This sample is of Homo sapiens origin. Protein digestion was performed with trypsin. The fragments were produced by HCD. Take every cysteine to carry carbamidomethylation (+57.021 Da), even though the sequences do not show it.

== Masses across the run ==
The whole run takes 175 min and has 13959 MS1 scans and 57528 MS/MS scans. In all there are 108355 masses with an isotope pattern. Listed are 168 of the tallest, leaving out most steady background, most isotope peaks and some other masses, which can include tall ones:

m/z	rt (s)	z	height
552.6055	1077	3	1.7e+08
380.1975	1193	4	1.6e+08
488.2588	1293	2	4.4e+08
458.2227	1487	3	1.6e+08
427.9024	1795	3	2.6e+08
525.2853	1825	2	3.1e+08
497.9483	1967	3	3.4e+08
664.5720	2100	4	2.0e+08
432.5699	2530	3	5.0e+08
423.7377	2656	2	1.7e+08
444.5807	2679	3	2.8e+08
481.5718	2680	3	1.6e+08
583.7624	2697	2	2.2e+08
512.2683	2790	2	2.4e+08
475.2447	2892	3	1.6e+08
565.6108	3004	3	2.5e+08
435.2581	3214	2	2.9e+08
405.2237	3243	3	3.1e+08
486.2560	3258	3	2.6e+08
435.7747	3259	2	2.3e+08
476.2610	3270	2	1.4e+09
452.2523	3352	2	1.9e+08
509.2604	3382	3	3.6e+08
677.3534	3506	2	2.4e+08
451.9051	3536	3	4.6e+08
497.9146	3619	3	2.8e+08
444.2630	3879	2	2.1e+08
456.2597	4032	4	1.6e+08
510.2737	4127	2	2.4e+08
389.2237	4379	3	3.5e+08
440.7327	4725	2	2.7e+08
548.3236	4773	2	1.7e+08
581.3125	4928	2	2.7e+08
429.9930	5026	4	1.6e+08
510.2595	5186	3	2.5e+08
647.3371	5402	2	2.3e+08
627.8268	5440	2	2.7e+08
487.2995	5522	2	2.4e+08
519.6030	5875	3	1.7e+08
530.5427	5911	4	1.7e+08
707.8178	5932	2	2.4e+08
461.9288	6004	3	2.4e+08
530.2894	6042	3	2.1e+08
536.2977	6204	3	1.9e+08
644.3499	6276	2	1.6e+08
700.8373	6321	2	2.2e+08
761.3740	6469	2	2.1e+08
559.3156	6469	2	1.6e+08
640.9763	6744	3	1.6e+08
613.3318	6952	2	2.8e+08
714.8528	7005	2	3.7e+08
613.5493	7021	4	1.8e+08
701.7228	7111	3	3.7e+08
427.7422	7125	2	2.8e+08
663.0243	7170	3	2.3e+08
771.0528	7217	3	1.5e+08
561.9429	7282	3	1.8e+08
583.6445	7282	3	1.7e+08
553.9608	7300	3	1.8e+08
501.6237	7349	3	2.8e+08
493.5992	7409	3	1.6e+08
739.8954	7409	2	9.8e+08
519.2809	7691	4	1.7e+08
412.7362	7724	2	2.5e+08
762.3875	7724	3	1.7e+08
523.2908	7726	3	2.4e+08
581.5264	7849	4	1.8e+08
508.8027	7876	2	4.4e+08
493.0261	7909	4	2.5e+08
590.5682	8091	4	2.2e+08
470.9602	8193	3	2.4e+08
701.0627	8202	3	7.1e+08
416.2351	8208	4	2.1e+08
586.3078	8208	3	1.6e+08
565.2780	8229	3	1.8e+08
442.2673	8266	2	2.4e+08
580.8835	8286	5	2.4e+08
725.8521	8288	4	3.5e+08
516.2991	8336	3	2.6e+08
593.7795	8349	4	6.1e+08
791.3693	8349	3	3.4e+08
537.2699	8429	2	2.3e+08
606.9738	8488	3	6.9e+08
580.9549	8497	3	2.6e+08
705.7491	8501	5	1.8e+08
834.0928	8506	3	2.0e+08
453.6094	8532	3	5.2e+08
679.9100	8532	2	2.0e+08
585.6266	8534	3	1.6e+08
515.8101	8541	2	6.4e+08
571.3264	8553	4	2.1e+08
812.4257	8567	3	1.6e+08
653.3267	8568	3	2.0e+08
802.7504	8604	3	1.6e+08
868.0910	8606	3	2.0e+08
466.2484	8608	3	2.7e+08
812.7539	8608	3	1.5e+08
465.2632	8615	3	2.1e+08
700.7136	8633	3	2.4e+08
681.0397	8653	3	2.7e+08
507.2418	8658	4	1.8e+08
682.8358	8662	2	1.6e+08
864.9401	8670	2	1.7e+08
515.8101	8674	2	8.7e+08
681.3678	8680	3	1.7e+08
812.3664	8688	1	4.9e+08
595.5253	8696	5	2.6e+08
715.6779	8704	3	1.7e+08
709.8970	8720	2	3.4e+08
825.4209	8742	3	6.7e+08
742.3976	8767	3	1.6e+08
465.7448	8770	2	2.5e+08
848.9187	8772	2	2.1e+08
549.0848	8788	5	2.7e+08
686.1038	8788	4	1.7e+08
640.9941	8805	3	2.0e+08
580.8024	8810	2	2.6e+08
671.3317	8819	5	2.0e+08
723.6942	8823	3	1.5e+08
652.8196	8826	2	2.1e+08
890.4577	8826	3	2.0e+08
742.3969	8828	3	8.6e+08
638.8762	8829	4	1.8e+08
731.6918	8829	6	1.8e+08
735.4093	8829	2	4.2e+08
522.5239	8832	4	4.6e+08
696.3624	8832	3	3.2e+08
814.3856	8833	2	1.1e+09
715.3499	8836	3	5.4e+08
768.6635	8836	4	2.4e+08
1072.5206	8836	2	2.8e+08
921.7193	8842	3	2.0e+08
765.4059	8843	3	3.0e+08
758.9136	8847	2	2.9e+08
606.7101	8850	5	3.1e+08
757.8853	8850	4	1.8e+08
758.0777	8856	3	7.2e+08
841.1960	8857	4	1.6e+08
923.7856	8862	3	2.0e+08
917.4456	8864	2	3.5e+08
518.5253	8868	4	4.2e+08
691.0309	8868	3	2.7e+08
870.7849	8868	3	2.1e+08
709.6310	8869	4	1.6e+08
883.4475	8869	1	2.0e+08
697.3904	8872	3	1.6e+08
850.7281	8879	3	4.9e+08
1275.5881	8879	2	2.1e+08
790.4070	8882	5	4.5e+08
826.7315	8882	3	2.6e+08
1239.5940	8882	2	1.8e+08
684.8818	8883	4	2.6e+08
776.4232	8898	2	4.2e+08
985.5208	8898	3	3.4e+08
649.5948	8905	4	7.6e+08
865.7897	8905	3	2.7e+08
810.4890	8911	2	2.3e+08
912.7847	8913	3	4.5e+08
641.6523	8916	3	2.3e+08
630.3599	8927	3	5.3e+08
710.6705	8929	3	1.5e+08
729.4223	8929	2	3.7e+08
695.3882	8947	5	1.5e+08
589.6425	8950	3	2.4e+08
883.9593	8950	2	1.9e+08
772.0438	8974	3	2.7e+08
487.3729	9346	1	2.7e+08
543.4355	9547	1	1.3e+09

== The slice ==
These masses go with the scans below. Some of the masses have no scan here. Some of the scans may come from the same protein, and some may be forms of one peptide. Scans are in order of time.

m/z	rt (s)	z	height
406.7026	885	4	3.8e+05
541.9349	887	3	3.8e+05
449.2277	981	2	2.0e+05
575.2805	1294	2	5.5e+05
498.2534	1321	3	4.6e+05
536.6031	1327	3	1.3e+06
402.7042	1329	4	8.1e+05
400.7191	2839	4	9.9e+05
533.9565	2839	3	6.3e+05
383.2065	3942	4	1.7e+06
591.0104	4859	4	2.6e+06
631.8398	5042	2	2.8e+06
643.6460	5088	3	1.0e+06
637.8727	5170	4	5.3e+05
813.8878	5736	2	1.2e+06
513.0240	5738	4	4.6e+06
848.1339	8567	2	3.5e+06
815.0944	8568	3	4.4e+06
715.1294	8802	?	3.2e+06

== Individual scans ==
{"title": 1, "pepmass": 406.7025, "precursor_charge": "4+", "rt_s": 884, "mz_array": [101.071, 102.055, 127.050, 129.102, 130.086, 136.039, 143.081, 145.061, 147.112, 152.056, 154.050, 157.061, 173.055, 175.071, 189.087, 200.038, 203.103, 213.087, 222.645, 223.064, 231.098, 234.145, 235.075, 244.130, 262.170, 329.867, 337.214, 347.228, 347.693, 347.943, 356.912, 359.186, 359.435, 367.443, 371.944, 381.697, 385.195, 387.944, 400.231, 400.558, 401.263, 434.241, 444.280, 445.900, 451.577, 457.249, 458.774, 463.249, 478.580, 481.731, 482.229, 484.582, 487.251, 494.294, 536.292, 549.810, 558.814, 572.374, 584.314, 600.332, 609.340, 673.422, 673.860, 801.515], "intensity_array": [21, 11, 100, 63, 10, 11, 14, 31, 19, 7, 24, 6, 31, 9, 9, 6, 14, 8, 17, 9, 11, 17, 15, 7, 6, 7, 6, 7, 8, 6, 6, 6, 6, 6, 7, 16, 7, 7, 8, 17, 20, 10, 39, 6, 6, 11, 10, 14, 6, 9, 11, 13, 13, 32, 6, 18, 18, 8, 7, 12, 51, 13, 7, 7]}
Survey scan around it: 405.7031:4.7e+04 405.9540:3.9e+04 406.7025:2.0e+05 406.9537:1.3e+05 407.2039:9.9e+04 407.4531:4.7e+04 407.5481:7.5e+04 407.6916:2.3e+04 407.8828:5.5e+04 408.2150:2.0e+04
Candidates, best first:
* GDSM(ox)TEADKTKPLSK (prob. 99%)
Protein: Protein piccolo (PCLO, Q9Y6V0)
Identified fragments:
imm E	102.055
y1-H2O+	129.102
y1-NH3+	130.086
a2+	145.061
y1+	147.112
b2+	173.055
int. TE-CO	203.103
int. TE-H2O	213.087
y4++	222.645
int. TE	231.098
y2+	234.145
int. SM(ox)	235.075
int. DK	244.130
y9+++	329.867
y6++	337.214
y3+	347.228
y7++	401.263
y4+	444.280
y8++	458.774
y13+++	484.582
y9++	494.294
y10-H2O++	549.810
y10++	558.814
y5+	572.374
y11-H2O++	600.332
y11++	609.340
y6+	673.422
y7+	801.515

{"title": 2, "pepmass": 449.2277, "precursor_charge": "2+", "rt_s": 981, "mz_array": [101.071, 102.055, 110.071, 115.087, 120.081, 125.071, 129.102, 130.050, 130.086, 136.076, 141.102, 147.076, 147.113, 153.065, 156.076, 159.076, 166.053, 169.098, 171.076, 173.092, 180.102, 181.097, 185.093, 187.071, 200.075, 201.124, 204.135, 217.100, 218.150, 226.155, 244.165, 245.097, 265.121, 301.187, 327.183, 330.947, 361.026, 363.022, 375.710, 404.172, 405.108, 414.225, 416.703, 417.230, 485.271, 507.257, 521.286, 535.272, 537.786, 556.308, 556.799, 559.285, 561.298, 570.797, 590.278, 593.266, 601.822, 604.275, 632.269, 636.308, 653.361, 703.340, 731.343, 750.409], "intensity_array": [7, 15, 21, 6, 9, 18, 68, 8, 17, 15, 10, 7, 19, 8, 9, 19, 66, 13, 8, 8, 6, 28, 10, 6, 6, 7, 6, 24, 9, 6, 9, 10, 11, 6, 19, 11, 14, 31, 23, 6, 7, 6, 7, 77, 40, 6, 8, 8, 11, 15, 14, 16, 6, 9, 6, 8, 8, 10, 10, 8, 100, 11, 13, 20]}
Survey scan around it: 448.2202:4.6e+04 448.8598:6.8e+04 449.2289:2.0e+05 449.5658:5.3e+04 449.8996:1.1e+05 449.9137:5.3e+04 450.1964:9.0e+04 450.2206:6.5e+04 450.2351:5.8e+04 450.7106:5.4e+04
Candidates, best first:
* M(ox)PPAPSGPK (prob. 99%)
Protein: Protein piccolo (PCLO, Q9Y6V0)
Identified fragments:
y1-H2O+	129.102
y1-NH3+	130.086
y1+	147.113
b2-CH4SO+	181.097
a2+	217.100
y2-H2O+	226.155
y2+	244.165
b2+	245.097
y3+	301.187
y7++	327.183
y8++	375.710
precursor-CH4SO++	417.230
y5+	485.271
int. PPAPSG	507.257
y6+	556.308
y7+	653.361
y8+	750.409

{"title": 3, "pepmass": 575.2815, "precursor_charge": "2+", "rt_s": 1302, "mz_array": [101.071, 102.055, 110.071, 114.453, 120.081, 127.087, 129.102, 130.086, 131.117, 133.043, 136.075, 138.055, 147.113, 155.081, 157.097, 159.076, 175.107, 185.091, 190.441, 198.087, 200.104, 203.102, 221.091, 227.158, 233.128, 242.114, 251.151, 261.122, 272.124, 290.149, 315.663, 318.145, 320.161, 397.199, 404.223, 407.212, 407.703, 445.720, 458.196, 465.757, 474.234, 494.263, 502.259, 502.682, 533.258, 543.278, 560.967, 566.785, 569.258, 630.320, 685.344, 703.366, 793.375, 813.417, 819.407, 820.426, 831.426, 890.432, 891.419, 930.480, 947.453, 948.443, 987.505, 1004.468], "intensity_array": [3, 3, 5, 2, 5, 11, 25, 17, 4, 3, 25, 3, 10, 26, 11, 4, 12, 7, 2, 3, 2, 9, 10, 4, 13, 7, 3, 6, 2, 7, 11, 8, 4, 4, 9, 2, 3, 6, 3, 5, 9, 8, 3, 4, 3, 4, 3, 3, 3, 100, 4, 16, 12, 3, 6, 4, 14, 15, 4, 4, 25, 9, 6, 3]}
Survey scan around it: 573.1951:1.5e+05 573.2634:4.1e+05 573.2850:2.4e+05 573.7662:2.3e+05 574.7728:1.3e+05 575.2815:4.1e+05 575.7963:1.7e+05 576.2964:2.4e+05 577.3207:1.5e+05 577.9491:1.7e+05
Candidates, best first:
* TTGPYPETRQ (prob. 99%)
Protein: Protein piccolo (PCLO, Q9Y6V0)
Identified fragments:
imm Q	101.071
imm E	102.055
int. GP-CO	127.087
imm Y	136.075
int. GP	155.081
int. TG	159.076
a2+	175.107
b2-H2O+	185.091
b2+	203.102
int. PY-CO	233.128
b3-H2O+	242.114
int. PY	261.122
y5++	315.663
int. GPY	318.145
y6++	397.199
y3+	404.223
y7++	445.720
y8++	474.234
y4+	533.258
y5+	630.320
y6+	793.375
y7+	890.432
y8+	947.453

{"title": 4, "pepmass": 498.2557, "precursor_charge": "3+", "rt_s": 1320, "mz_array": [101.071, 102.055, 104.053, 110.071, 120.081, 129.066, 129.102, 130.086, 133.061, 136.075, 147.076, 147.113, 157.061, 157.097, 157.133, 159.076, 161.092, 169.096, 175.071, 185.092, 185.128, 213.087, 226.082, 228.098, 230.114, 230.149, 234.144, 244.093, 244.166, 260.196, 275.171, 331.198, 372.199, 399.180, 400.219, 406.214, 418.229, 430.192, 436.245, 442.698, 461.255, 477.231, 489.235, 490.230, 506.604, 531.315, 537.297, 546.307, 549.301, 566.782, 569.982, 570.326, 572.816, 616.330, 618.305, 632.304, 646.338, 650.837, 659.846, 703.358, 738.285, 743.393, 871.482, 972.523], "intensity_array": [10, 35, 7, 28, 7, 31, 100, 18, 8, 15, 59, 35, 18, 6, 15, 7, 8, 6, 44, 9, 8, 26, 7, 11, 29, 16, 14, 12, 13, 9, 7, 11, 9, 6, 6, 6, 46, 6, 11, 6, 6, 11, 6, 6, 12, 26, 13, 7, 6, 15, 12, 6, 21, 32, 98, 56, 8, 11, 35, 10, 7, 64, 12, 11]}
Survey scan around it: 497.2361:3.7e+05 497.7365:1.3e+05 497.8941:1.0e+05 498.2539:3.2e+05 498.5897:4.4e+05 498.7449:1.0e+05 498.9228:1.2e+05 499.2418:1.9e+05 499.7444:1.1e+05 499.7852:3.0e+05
Candidates, best first:
* SSSSATTKPDIPSSK (prob. 99%)
Protein: Protein piccolo (PCLO, Q9Y6V0)
Identified fragments:
y1-H2O+	129.102
y1-NH3+	130.086
a2+	147.076
y1+	147.113
b2-H2O+	157.061
int. PS-CO	157.097
int. SA	159.076
y3++	161.092
b2+	175.071
int. PS	185.092
int. PD	213.087
int. TK	230.149
y2+	234.144
b3-H2O+	244.093
int. TTK	331.198
y7++	372.199
y4-H2O+	400.219
y4+	418.229
y8++	436.245
y5+	531.315
y10++	537.297
y11++	572.816
y12++	616.330
y6+	646.338
y13-H2O++	650.837
y13++	659.846
y14++	703.358
y7+	743.393
y8+	871.482
y9+	972.523

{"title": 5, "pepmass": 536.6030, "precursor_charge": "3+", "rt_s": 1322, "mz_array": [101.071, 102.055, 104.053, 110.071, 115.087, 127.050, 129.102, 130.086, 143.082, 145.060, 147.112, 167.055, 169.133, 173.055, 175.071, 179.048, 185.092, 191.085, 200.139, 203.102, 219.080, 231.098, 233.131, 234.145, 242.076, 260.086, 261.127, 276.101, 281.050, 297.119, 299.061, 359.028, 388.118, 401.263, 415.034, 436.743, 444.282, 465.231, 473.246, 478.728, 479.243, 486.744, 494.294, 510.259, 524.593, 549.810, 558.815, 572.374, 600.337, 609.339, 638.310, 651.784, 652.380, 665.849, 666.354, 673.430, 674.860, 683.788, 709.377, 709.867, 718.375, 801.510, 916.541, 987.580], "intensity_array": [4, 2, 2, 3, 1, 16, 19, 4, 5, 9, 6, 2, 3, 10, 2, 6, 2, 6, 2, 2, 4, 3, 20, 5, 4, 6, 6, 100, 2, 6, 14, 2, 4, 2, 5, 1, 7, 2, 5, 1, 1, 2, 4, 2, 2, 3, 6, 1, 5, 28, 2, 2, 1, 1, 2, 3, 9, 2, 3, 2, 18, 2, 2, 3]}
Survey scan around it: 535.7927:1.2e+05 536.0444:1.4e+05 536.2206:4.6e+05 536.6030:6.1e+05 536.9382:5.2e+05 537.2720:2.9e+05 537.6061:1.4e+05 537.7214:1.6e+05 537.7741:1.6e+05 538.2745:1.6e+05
Compared with scan 1, the neutral mass is about 15.99 Da lighter. Shared peaks include that scan's y4+, y5+, y6+, y7+, y7++, y9++, y10++ and y11++.
Candidates, best first:
* GDSMTEADKTKPLSK (prob. 99%)
Protein: Protein piccolo (PCLO, Q9Y6V0)
Identified fragments:
imm E	102.055
imm M	104.053
y1-H2O+	129.102
y1-NH3+	130.086
a2+	145.060
y1+	147.112
b2+	173.055
y2+	234.145
b3-H2O+	242.076
b3+	260.086
y7++	401.263
y4+	444.282
y9++	494.294
y10-H2O++	549.810
y10++	558.815
y5+	572.374
y11-H2O++	600.337
y11++	609.339
y12-H2O++	665.849
y12-NH3++	666.354
y6+	673.430
y12++	674.860
y13-H2O++	709.377
y13-NH3++	709.867
y13++	718.375
y7+	801.510
y8+	916.541
y9+	987.580

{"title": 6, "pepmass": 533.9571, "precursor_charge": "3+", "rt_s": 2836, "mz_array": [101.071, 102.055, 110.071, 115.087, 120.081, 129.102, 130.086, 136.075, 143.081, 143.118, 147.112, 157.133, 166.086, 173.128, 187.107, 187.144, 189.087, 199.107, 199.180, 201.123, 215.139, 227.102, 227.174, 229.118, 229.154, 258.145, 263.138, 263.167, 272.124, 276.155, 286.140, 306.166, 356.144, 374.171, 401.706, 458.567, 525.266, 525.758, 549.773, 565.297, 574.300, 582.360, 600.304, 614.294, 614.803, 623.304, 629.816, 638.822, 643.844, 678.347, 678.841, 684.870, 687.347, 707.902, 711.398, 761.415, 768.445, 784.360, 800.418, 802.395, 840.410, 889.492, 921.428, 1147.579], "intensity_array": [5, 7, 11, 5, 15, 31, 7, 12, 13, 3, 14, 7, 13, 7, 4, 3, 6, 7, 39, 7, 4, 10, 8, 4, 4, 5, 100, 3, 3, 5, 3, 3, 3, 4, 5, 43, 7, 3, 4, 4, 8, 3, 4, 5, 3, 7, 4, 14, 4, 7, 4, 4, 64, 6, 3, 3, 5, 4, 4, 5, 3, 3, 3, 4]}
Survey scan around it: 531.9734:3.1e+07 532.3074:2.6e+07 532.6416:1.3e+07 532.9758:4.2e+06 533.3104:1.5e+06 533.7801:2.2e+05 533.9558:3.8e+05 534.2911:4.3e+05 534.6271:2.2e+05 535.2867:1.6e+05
Candidates, best first:
* LIPEEEKIRSEEK (prob. 99%)
Protein: Protein piccolo (PCLO, Q9Y6V0)
Identified fragments:
imm E	102.055
y1-H2O+	129.102
y1-NH3+	130.086
y1+	147.112
a2+	199.180
b2+	227.174
y2-H2O+	258.145
y2+	276.155
int. PEE	356.144
y11+++	458.567
y9-H2O++	565.297
y9++	574.300
y10-H2O++	629.816
y10++	638.822
y11-H2O++	678.347
y11-NH3++	678.841
y11++	687.347
y6+	761.415

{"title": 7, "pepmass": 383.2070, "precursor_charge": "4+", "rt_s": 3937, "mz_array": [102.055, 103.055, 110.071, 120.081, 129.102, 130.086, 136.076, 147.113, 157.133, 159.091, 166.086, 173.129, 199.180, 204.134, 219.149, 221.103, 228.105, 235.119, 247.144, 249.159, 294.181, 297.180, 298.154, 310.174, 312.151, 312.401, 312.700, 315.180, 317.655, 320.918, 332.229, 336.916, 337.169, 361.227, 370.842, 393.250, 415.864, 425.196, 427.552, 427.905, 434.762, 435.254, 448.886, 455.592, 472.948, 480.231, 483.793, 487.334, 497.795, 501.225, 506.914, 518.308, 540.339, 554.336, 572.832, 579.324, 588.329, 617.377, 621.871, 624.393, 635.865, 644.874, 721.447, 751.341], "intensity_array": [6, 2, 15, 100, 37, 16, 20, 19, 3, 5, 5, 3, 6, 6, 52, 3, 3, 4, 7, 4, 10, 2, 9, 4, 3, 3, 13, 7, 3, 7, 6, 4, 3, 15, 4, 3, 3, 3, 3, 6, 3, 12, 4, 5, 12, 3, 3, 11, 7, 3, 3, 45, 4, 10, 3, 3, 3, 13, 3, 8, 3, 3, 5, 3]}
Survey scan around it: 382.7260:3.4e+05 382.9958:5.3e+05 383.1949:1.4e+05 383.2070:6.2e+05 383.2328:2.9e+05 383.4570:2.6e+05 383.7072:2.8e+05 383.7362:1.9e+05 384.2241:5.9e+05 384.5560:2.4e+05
Candidates, best first:
* TM(ox)HYIFPHARIK (prob. 99%)
Protein: Protein piccolo (PCLO, Q9Y6V0)
Identified fragments:
imm H	110.071
imm F	120.081
y1-H2O+	129.102
y1-NH3+	130.086
imm Y	136.076
y1+	147.113
y5++	312.700
y6++	361.227
y7++	434.762
y4+	487.334
y9++	572.832
y5+	624.393
y6+	721.447

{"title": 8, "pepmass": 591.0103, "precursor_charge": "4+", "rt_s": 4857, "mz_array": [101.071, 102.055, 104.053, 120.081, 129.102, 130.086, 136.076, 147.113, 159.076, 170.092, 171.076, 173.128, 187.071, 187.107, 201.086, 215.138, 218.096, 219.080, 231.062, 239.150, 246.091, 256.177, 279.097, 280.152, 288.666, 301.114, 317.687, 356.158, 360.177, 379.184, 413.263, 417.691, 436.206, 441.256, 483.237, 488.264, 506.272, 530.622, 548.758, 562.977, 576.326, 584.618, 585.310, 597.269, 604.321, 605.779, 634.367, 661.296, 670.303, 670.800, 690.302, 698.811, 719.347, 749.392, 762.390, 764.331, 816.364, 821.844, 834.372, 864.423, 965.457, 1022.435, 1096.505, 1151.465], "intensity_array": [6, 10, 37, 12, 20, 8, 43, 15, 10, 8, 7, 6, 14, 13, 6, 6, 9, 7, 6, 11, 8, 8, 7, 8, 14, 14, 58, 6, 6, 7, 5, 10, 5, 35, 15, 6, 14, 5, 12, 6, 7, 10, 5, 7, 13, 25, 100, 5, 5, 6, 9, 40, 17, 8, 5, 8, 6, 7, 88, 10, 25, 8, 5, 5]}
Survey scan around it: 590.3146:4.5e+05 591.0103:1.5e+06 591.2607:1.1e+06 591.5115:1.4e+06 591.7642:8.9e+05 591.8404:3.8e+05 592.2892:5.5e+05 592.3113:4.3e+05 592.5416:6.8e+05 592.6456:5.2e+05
Candidates, best first:
* VRGQYDDMGENMTDDPRSFK (prob. 99%)
Protein: Protein piccolo (PCLO, Q9Y6V0)
Identified fragments:
imm Q	101.071
imm E	102.055
imm M	104.053
b2-NH3++	120.081
y1-H2O+	129.102
y1-NH3+	130.086
imm Y	136.076
y1+	147.113
int. GE-CO	159.076
int. GE	187.071
int. NM-CO	218.096
int. DD	231.062
b2-NH3+	239.150
int. NM	246.091
b2+	256.177
int. YD	279.097
int. GEN	301.114
y5++	317.687
b6++	360.177
a4+	413.263
b7++	417.691
b4+	441.256
y8++	483.237
int. PRSF	488.264
y9++	548.758
a5+	576.326
y10-NH3++	597.269
b5+	604.321
y10++	605.779
y5+	634.367
y11-H2O++	661.296
y11++	670.303
y11++ iso1	670.800
y12-NH3++	690.302
y12++	698.811
b6+	719.347
y6+	749.392
y13++	764.331
b7-H2O+	816.364
y14++	821.844
b7+	834.372
y7+	864.423
b9+	1022.435
y9+	1096.505

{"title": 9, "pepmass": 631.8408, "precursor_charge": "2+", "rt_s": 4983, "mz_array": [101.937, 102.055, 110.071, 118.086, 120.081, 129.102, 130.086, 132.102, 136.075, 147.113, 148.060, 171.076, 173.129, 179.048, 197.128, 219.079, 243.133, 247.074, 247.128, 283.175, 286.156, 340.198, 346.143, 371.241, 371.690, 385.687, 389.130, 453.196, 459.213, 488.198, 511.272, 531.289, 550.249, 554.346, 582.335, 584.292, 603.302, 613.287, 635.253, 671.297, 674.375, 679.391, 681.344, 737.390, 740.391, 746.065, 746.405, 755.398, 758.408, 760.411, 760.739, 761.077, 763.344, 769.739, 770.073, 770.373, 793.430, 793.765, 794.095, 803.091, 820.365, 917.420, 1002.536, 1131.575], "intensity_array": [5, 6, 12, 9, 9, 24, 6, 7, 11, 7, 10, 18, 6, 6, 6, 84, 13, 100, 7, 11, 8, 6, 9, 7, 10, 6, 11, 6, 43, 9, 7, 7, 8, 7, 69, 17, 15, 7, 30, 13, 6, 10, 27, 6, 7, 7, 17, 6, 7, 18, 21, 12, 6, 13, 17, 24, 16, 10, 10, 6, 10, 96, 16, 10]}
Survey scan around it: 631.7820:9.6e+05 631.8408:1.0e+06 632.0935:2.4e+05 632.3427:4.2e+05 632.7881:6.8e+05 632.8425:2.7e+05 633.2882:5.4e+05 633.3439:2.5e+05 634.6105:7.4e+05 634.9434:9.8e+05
Candidates, best first:
* RTLPNPPPEEI (prob. 99%)
Protein: Protein piccolo (PCLO, Q9Y6V0)
Identified fragments:
imm E	102.055
y1+	132.102
y2-H2O+	243.133
b6++	340.198
b3+	371.241
b5+	582.335
y5+	584.292
b6+	679.391
y6+	681.344
b9+	1002.536
b10+	1131.575

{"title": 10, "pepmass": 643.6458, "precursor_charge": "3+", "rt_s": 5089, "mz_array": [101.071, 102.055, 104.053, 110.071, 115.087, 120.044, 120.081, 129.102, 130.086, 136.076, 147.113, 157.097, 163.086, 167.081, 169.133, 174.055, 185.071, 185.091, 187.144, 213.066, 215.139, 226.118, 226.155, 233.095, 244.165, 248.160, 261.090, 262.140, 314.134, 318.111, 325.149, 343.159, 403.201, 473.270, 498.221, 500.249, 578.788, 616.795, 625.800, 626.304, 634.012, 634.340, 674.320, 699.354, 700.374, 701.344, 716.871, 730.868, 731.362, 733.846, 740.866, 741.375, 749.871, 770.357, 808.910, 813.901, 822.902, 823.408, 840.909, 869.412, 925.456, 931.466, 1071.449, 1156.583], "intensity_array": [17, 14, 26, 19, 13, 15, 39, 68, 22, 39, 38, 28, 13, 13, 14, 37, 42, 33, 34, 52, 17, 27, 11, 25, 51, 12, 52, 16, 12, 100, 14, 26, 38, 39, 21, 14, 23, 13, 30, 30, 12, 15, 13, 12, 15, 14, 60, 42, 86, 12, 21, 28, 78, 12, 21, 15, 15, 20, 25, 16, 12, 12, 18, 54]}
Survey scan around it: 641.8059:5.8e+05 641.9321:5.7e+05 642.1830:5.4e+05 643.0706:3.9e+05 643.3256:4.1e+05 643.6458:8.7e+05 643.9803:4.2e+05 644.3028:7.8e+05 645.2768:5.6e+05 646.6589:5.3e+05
Candidates, best first:
* MEGLPSGTPQSLPKEDDK (prob. 99%)
Protein: Protein piccolo (PCLO, Q9Y6V0)
Identified fragments:
imm Q	101.071
imm E	102.055
imm M	104.053
y1-H2O+	129.102
y1-NH3+	130.086
y1+	147.113
a2+	233.095
b2+	261.090
y2+	262.140
b3+	318.111
int. PSGT	343.159
y13++	701.344
y6+	731.362
y14-H2O++	740.866
y14++	749.871
y8+	931.466
y10+	1156.583

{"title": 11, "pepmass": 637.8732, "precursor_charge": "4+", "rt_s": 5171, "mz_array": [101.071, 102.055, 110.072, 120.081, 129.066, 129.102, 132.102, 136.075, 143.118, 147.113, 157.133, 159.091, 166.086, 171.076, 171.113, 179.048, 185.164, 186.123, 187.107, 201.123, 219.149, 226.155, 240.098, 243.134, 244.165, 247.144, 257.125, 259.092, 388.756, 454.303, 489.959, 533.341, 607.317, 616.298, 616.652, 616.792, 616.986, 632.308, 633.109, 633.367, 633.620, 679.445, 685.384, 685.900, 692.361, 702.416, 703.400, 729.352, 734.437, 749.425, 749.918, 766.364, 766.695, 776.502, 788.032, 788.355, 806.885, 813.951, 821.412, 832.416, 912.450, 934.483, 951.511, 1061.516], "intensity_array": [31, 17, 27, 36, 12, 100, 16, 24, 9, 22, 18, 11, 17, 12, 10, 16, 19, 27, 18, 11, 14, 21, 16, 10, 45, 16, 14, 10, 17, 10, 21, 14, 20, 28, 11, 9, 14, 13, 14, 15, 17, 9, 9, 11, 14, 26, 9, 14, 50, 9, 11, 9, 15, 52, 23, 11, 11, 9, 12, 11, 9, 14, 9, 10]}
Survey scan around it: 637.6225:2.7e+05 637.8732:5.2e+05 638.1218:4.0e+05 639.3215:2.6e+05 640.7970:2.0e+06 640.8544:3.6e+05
Candidates, best first:
* EQGKPEGIIKPPLQQQPPKPIPK at M+1 (prob. 90%)
Protein: Protein piccolo (PCLO, Q9Y6V0)
Identified fragments:
imm Q	101.071
a1+	102.055
y1-H2O+	129.102
y1+	147.113
y2-H2O+	226.155
b2-H2O+	240.098
y2+	244.165
y7++	388.756
y4+	454.303
y13+++	489.959
int. PPKPI	533.341
precursor-H2O++++	633.109
precursor-NH3++++	633.367
precursor-NH3++++ iso1	633.620
y6+	679.445
b13-H2O++	685.384
y12++	685.900
y19+++	702.416
y13++	734.437
b14-H2O++	749.425
b14-NH3++	749.918
y7+	776.502
b15-NH3++	813.951
b8-H2O+	821.412
b9-H2O+	934.483

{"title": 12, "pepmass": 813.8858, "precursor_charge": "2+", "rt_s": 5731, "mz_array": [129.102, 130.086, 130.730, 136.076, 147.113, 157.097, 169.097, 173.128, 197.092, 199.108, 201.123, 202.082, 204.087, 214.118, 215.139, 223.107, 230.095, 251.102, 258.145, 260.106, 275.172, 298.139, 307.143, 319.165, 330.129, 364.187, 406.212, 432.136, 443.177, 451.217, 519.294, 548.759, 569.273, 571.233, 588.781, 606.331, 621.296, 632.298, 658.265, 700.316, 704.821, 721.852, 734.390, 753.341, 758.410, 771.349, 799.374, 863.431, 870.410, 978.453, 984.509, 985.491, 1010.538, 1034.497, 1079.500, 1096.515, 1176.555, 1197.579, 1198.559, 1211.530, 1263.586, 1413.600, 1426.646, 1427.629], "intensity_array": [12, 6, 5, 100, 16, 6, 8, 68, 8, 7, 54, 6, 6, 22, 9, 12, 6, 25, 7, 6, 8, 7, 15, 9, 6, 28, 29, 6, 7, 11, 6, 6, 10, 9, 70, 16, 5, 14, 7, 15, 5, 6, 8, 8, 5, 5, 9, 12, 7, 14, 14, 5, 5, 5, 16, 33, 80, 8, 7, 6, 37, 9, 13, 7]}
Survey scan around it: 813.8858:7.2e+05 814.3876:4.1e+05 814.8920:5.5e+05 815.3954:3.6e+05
Candidates, best first:
* SLYSPTDEQSIMQK (prob. 99%)
Protein: Protein piccolo (PCLO, Q9Y6V0)
Identified fragments:
y1-H2O+	129.102
y1-NH3+	130.086
imm Y	136.076
y1+	147.113
a2+	173.128
int. PT	199.108
b2+	201.123
int. YS-CO	223.107
int. YS	251.102
y2-NH3+	258.145
int. MQ	260.106
y2+	275.172
b3+	364.187
y3+	406.212
int. PTDE	443.177
b4+	451.217
y4+	519.294
int. PTDEQ	571.233
y10++	588.781
y5+	606.331
y11++	632.298
int. PTDEQS	658.265
y12-H2O++	704.821
y6+	734.390
y7+	863.431
y8+	978.453
y9+	1079.500
y10+	1176.555
y11+	1263.586
y12+	1426.646

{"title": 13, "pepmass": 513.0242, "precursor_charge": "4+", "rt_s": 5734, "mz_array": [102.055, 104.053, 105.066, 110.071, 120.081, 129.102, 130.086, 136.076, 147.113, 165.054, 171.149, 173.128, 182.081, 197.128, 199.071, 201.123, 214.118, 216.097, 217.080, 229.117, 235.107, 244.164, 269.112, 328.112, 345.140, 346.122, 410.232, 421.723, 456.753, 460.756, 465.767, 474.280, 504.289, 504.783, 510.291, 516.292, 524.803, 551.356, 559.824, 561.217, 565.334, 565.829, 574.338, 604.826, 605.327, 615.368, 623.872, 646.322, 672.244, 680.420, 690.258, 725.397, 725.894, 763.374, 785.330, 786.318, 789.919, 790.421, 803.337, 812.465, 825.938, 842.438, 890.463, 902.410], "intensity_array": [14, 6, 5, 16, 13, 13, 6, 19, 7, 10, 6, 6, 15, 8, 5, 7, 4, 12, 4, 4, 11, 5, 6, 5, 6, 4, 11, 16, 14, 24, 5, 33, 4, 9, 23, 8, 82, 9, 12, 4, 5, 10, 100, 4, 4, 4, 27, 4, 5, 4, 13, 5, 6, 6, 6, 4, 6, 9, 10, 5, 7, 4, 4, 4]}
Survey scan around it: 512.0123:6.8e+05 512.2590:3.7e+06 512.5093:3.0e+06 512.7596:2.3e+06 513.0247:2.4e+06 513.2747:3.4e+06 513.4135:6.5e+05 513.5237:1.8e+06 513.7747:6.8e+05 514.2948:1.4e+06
Candidates, best first:
* SQESEELVVTGGGGLRRFK (prob. 99%)
Protein: Protein piccolo (PCLO, Q9Y6V0)
Identified fragments:
imm E	102.055
imm F	120.081
y1-H2O+	129.102
y1-NH3+	130.086
y1+	147.113
int. VT-CO	173.128
b2-NH3+	199.071
int. VT	201.123
b2+	216.097
int. ES	217.080
b3-NH3+	328.112
b3+	345.140
int. ESE	346.122
y9-NH3++	465.767
y9++	474.280
y10-NH3++	516.292
y10++	524.803
b5+	561.217
y11-H2O++	565.334
y11-NH3++	565.829
y11++	574.338
y12++	623.872
b6-H2O+	672.244
y13++	680.420
b6+	690.258
b7-H2O+	785.330
b7-NH3+	786.318
b7+	803.337
b8+	902.410

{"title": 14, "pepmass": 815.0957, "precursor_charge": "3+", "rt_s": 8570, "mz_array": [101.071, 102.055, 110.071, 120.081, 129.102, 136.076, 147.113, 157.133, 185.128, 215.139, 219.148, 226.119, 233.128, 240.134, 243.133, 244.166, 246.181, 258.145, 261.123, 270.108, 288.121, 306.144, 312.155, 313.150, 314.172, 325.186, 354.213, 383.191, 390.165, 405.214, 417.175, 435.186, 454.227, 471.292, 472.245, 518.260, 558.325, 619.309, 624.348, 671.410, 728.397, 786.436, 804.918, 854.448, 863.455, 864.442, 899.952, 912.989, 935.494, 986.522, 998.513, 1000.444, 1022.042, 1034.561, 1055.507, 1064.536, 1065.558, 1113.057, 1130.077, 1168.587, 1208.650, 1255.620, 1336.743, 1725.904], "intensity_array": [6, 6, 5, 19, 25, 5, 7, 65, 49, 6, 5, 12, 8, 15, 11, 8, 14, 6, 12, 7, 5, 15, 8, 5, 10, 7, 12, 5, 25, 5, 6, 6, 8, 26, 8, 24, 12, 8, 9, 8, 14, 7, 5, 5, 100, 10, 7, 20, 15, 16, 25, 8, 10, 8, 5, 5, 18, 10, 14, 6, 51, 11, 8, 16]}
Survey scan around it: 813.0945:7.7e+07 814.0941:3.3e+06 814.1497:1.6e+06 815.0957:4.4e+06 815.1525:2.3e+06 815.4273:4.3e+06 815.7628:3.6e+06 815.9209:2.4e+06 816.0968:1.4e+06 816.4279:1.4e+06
Candidates, best first:
* ALESAFVPYEKPLPDDISPQKV (prob. 99%)
Protein: Protein piccolo (PCLO, Q9Y6V0)
Identified fragments:
imm Q	101.071
imm E	102.055
imm F	120.081
imm Y	136.076
a2+	157.133
b2+	185.128
int. LE-CO	215.139
int. PQ	226.119
int. PY-CO	233.128
int. EK-H2O	240.134
int. LE	243.133
y2+	246.181
int. EK	258.145
int. PY	261.123
int. ESA-H2O	270.108
int. ESA	288.121
int. SAF	306.144
int. SPQ	313.150
b3+	314.172
int. PQK	354.213
b4-H2O+	383.191
int. PYE	390.165
int. SAFV	405.214
int. ESAF	435.186
b5-H2O+	454.227
y4+	471.292
b5+	472.245
int. PYEK	518.260
y5+	558.325
b6+	619.309
y6+	671.410
int. PYEKPL	728.397
y7+	786.436
y15-H2O++	854.448
y15++	863.455
y16++	912.989
y17++	986.522
y9+	998.513
y18++	1022.042
y19++	1065.558
y20++	1130.077
y11+	1208.650
y12+	1336.743
y15+	1725.904

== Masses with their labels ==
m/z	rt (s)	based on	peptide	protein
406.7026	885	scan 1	GDSM(ox)TEADKTKPLSK	PCLO
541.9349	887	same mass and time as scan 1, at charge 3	GDSM(ox)TEADKTKPLSK	PCLO
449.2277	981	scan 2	M(ox)PPAPSGPK	PCLO
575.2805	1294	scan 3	TTGPYPETRQ	PCLO
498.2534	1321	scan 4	SSSSATTKPDIPSSK	PCLO
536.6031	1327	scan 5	GDSMTEADKTKPLSK	PCLO
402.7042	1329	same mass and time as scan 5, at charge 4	GDSMTEADKTKPLSK	PCLO
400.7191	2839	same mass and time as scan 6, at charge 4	LIPEEEKIRSEEK	PCLO
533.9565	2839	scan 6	LIPEEEKIRSEEK	PCLO
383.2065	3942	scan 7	TM(ox)HYIFPHARIK	PCLO
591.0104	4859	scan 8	VRGQYDDMGENMTDDPRSFK	PCLO
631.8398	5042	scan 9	RTLPNPPPEEI	PCLO
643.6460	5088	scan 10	MEGLPSGTPQSLPKEDDK	PCLO
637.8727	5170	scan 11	EQGKPEGIIKPPLQQQPPKPIPK at M+1	PCLO
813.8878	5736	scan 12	SLYSPTDEQSIMQK	PCLO
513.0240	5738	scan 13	SQESEELVVTGGGGLRRFK	PCLO
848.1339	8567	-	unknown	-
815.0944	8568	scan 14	ALESAFVPYEKPLPDDISPQKV	PCLO
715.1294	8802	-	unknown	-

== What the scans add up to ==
- Scans 1, 2, 3, 4, 5, 6, 7, 8, 9, 10, 11, 12, 13 and 14: 13 peptides of Protein piccolo (PCLO, Q9Y6V0). These scans cover residues 199-221, 768-782, 1125-1133, 1220-1232, 1295-1312, 1650-1668, 1891-1904, 3042-3051, 3419-3438, 3498-3512, 3635-3656, 3722-3732 and 4487-4498 of its 5142 residues.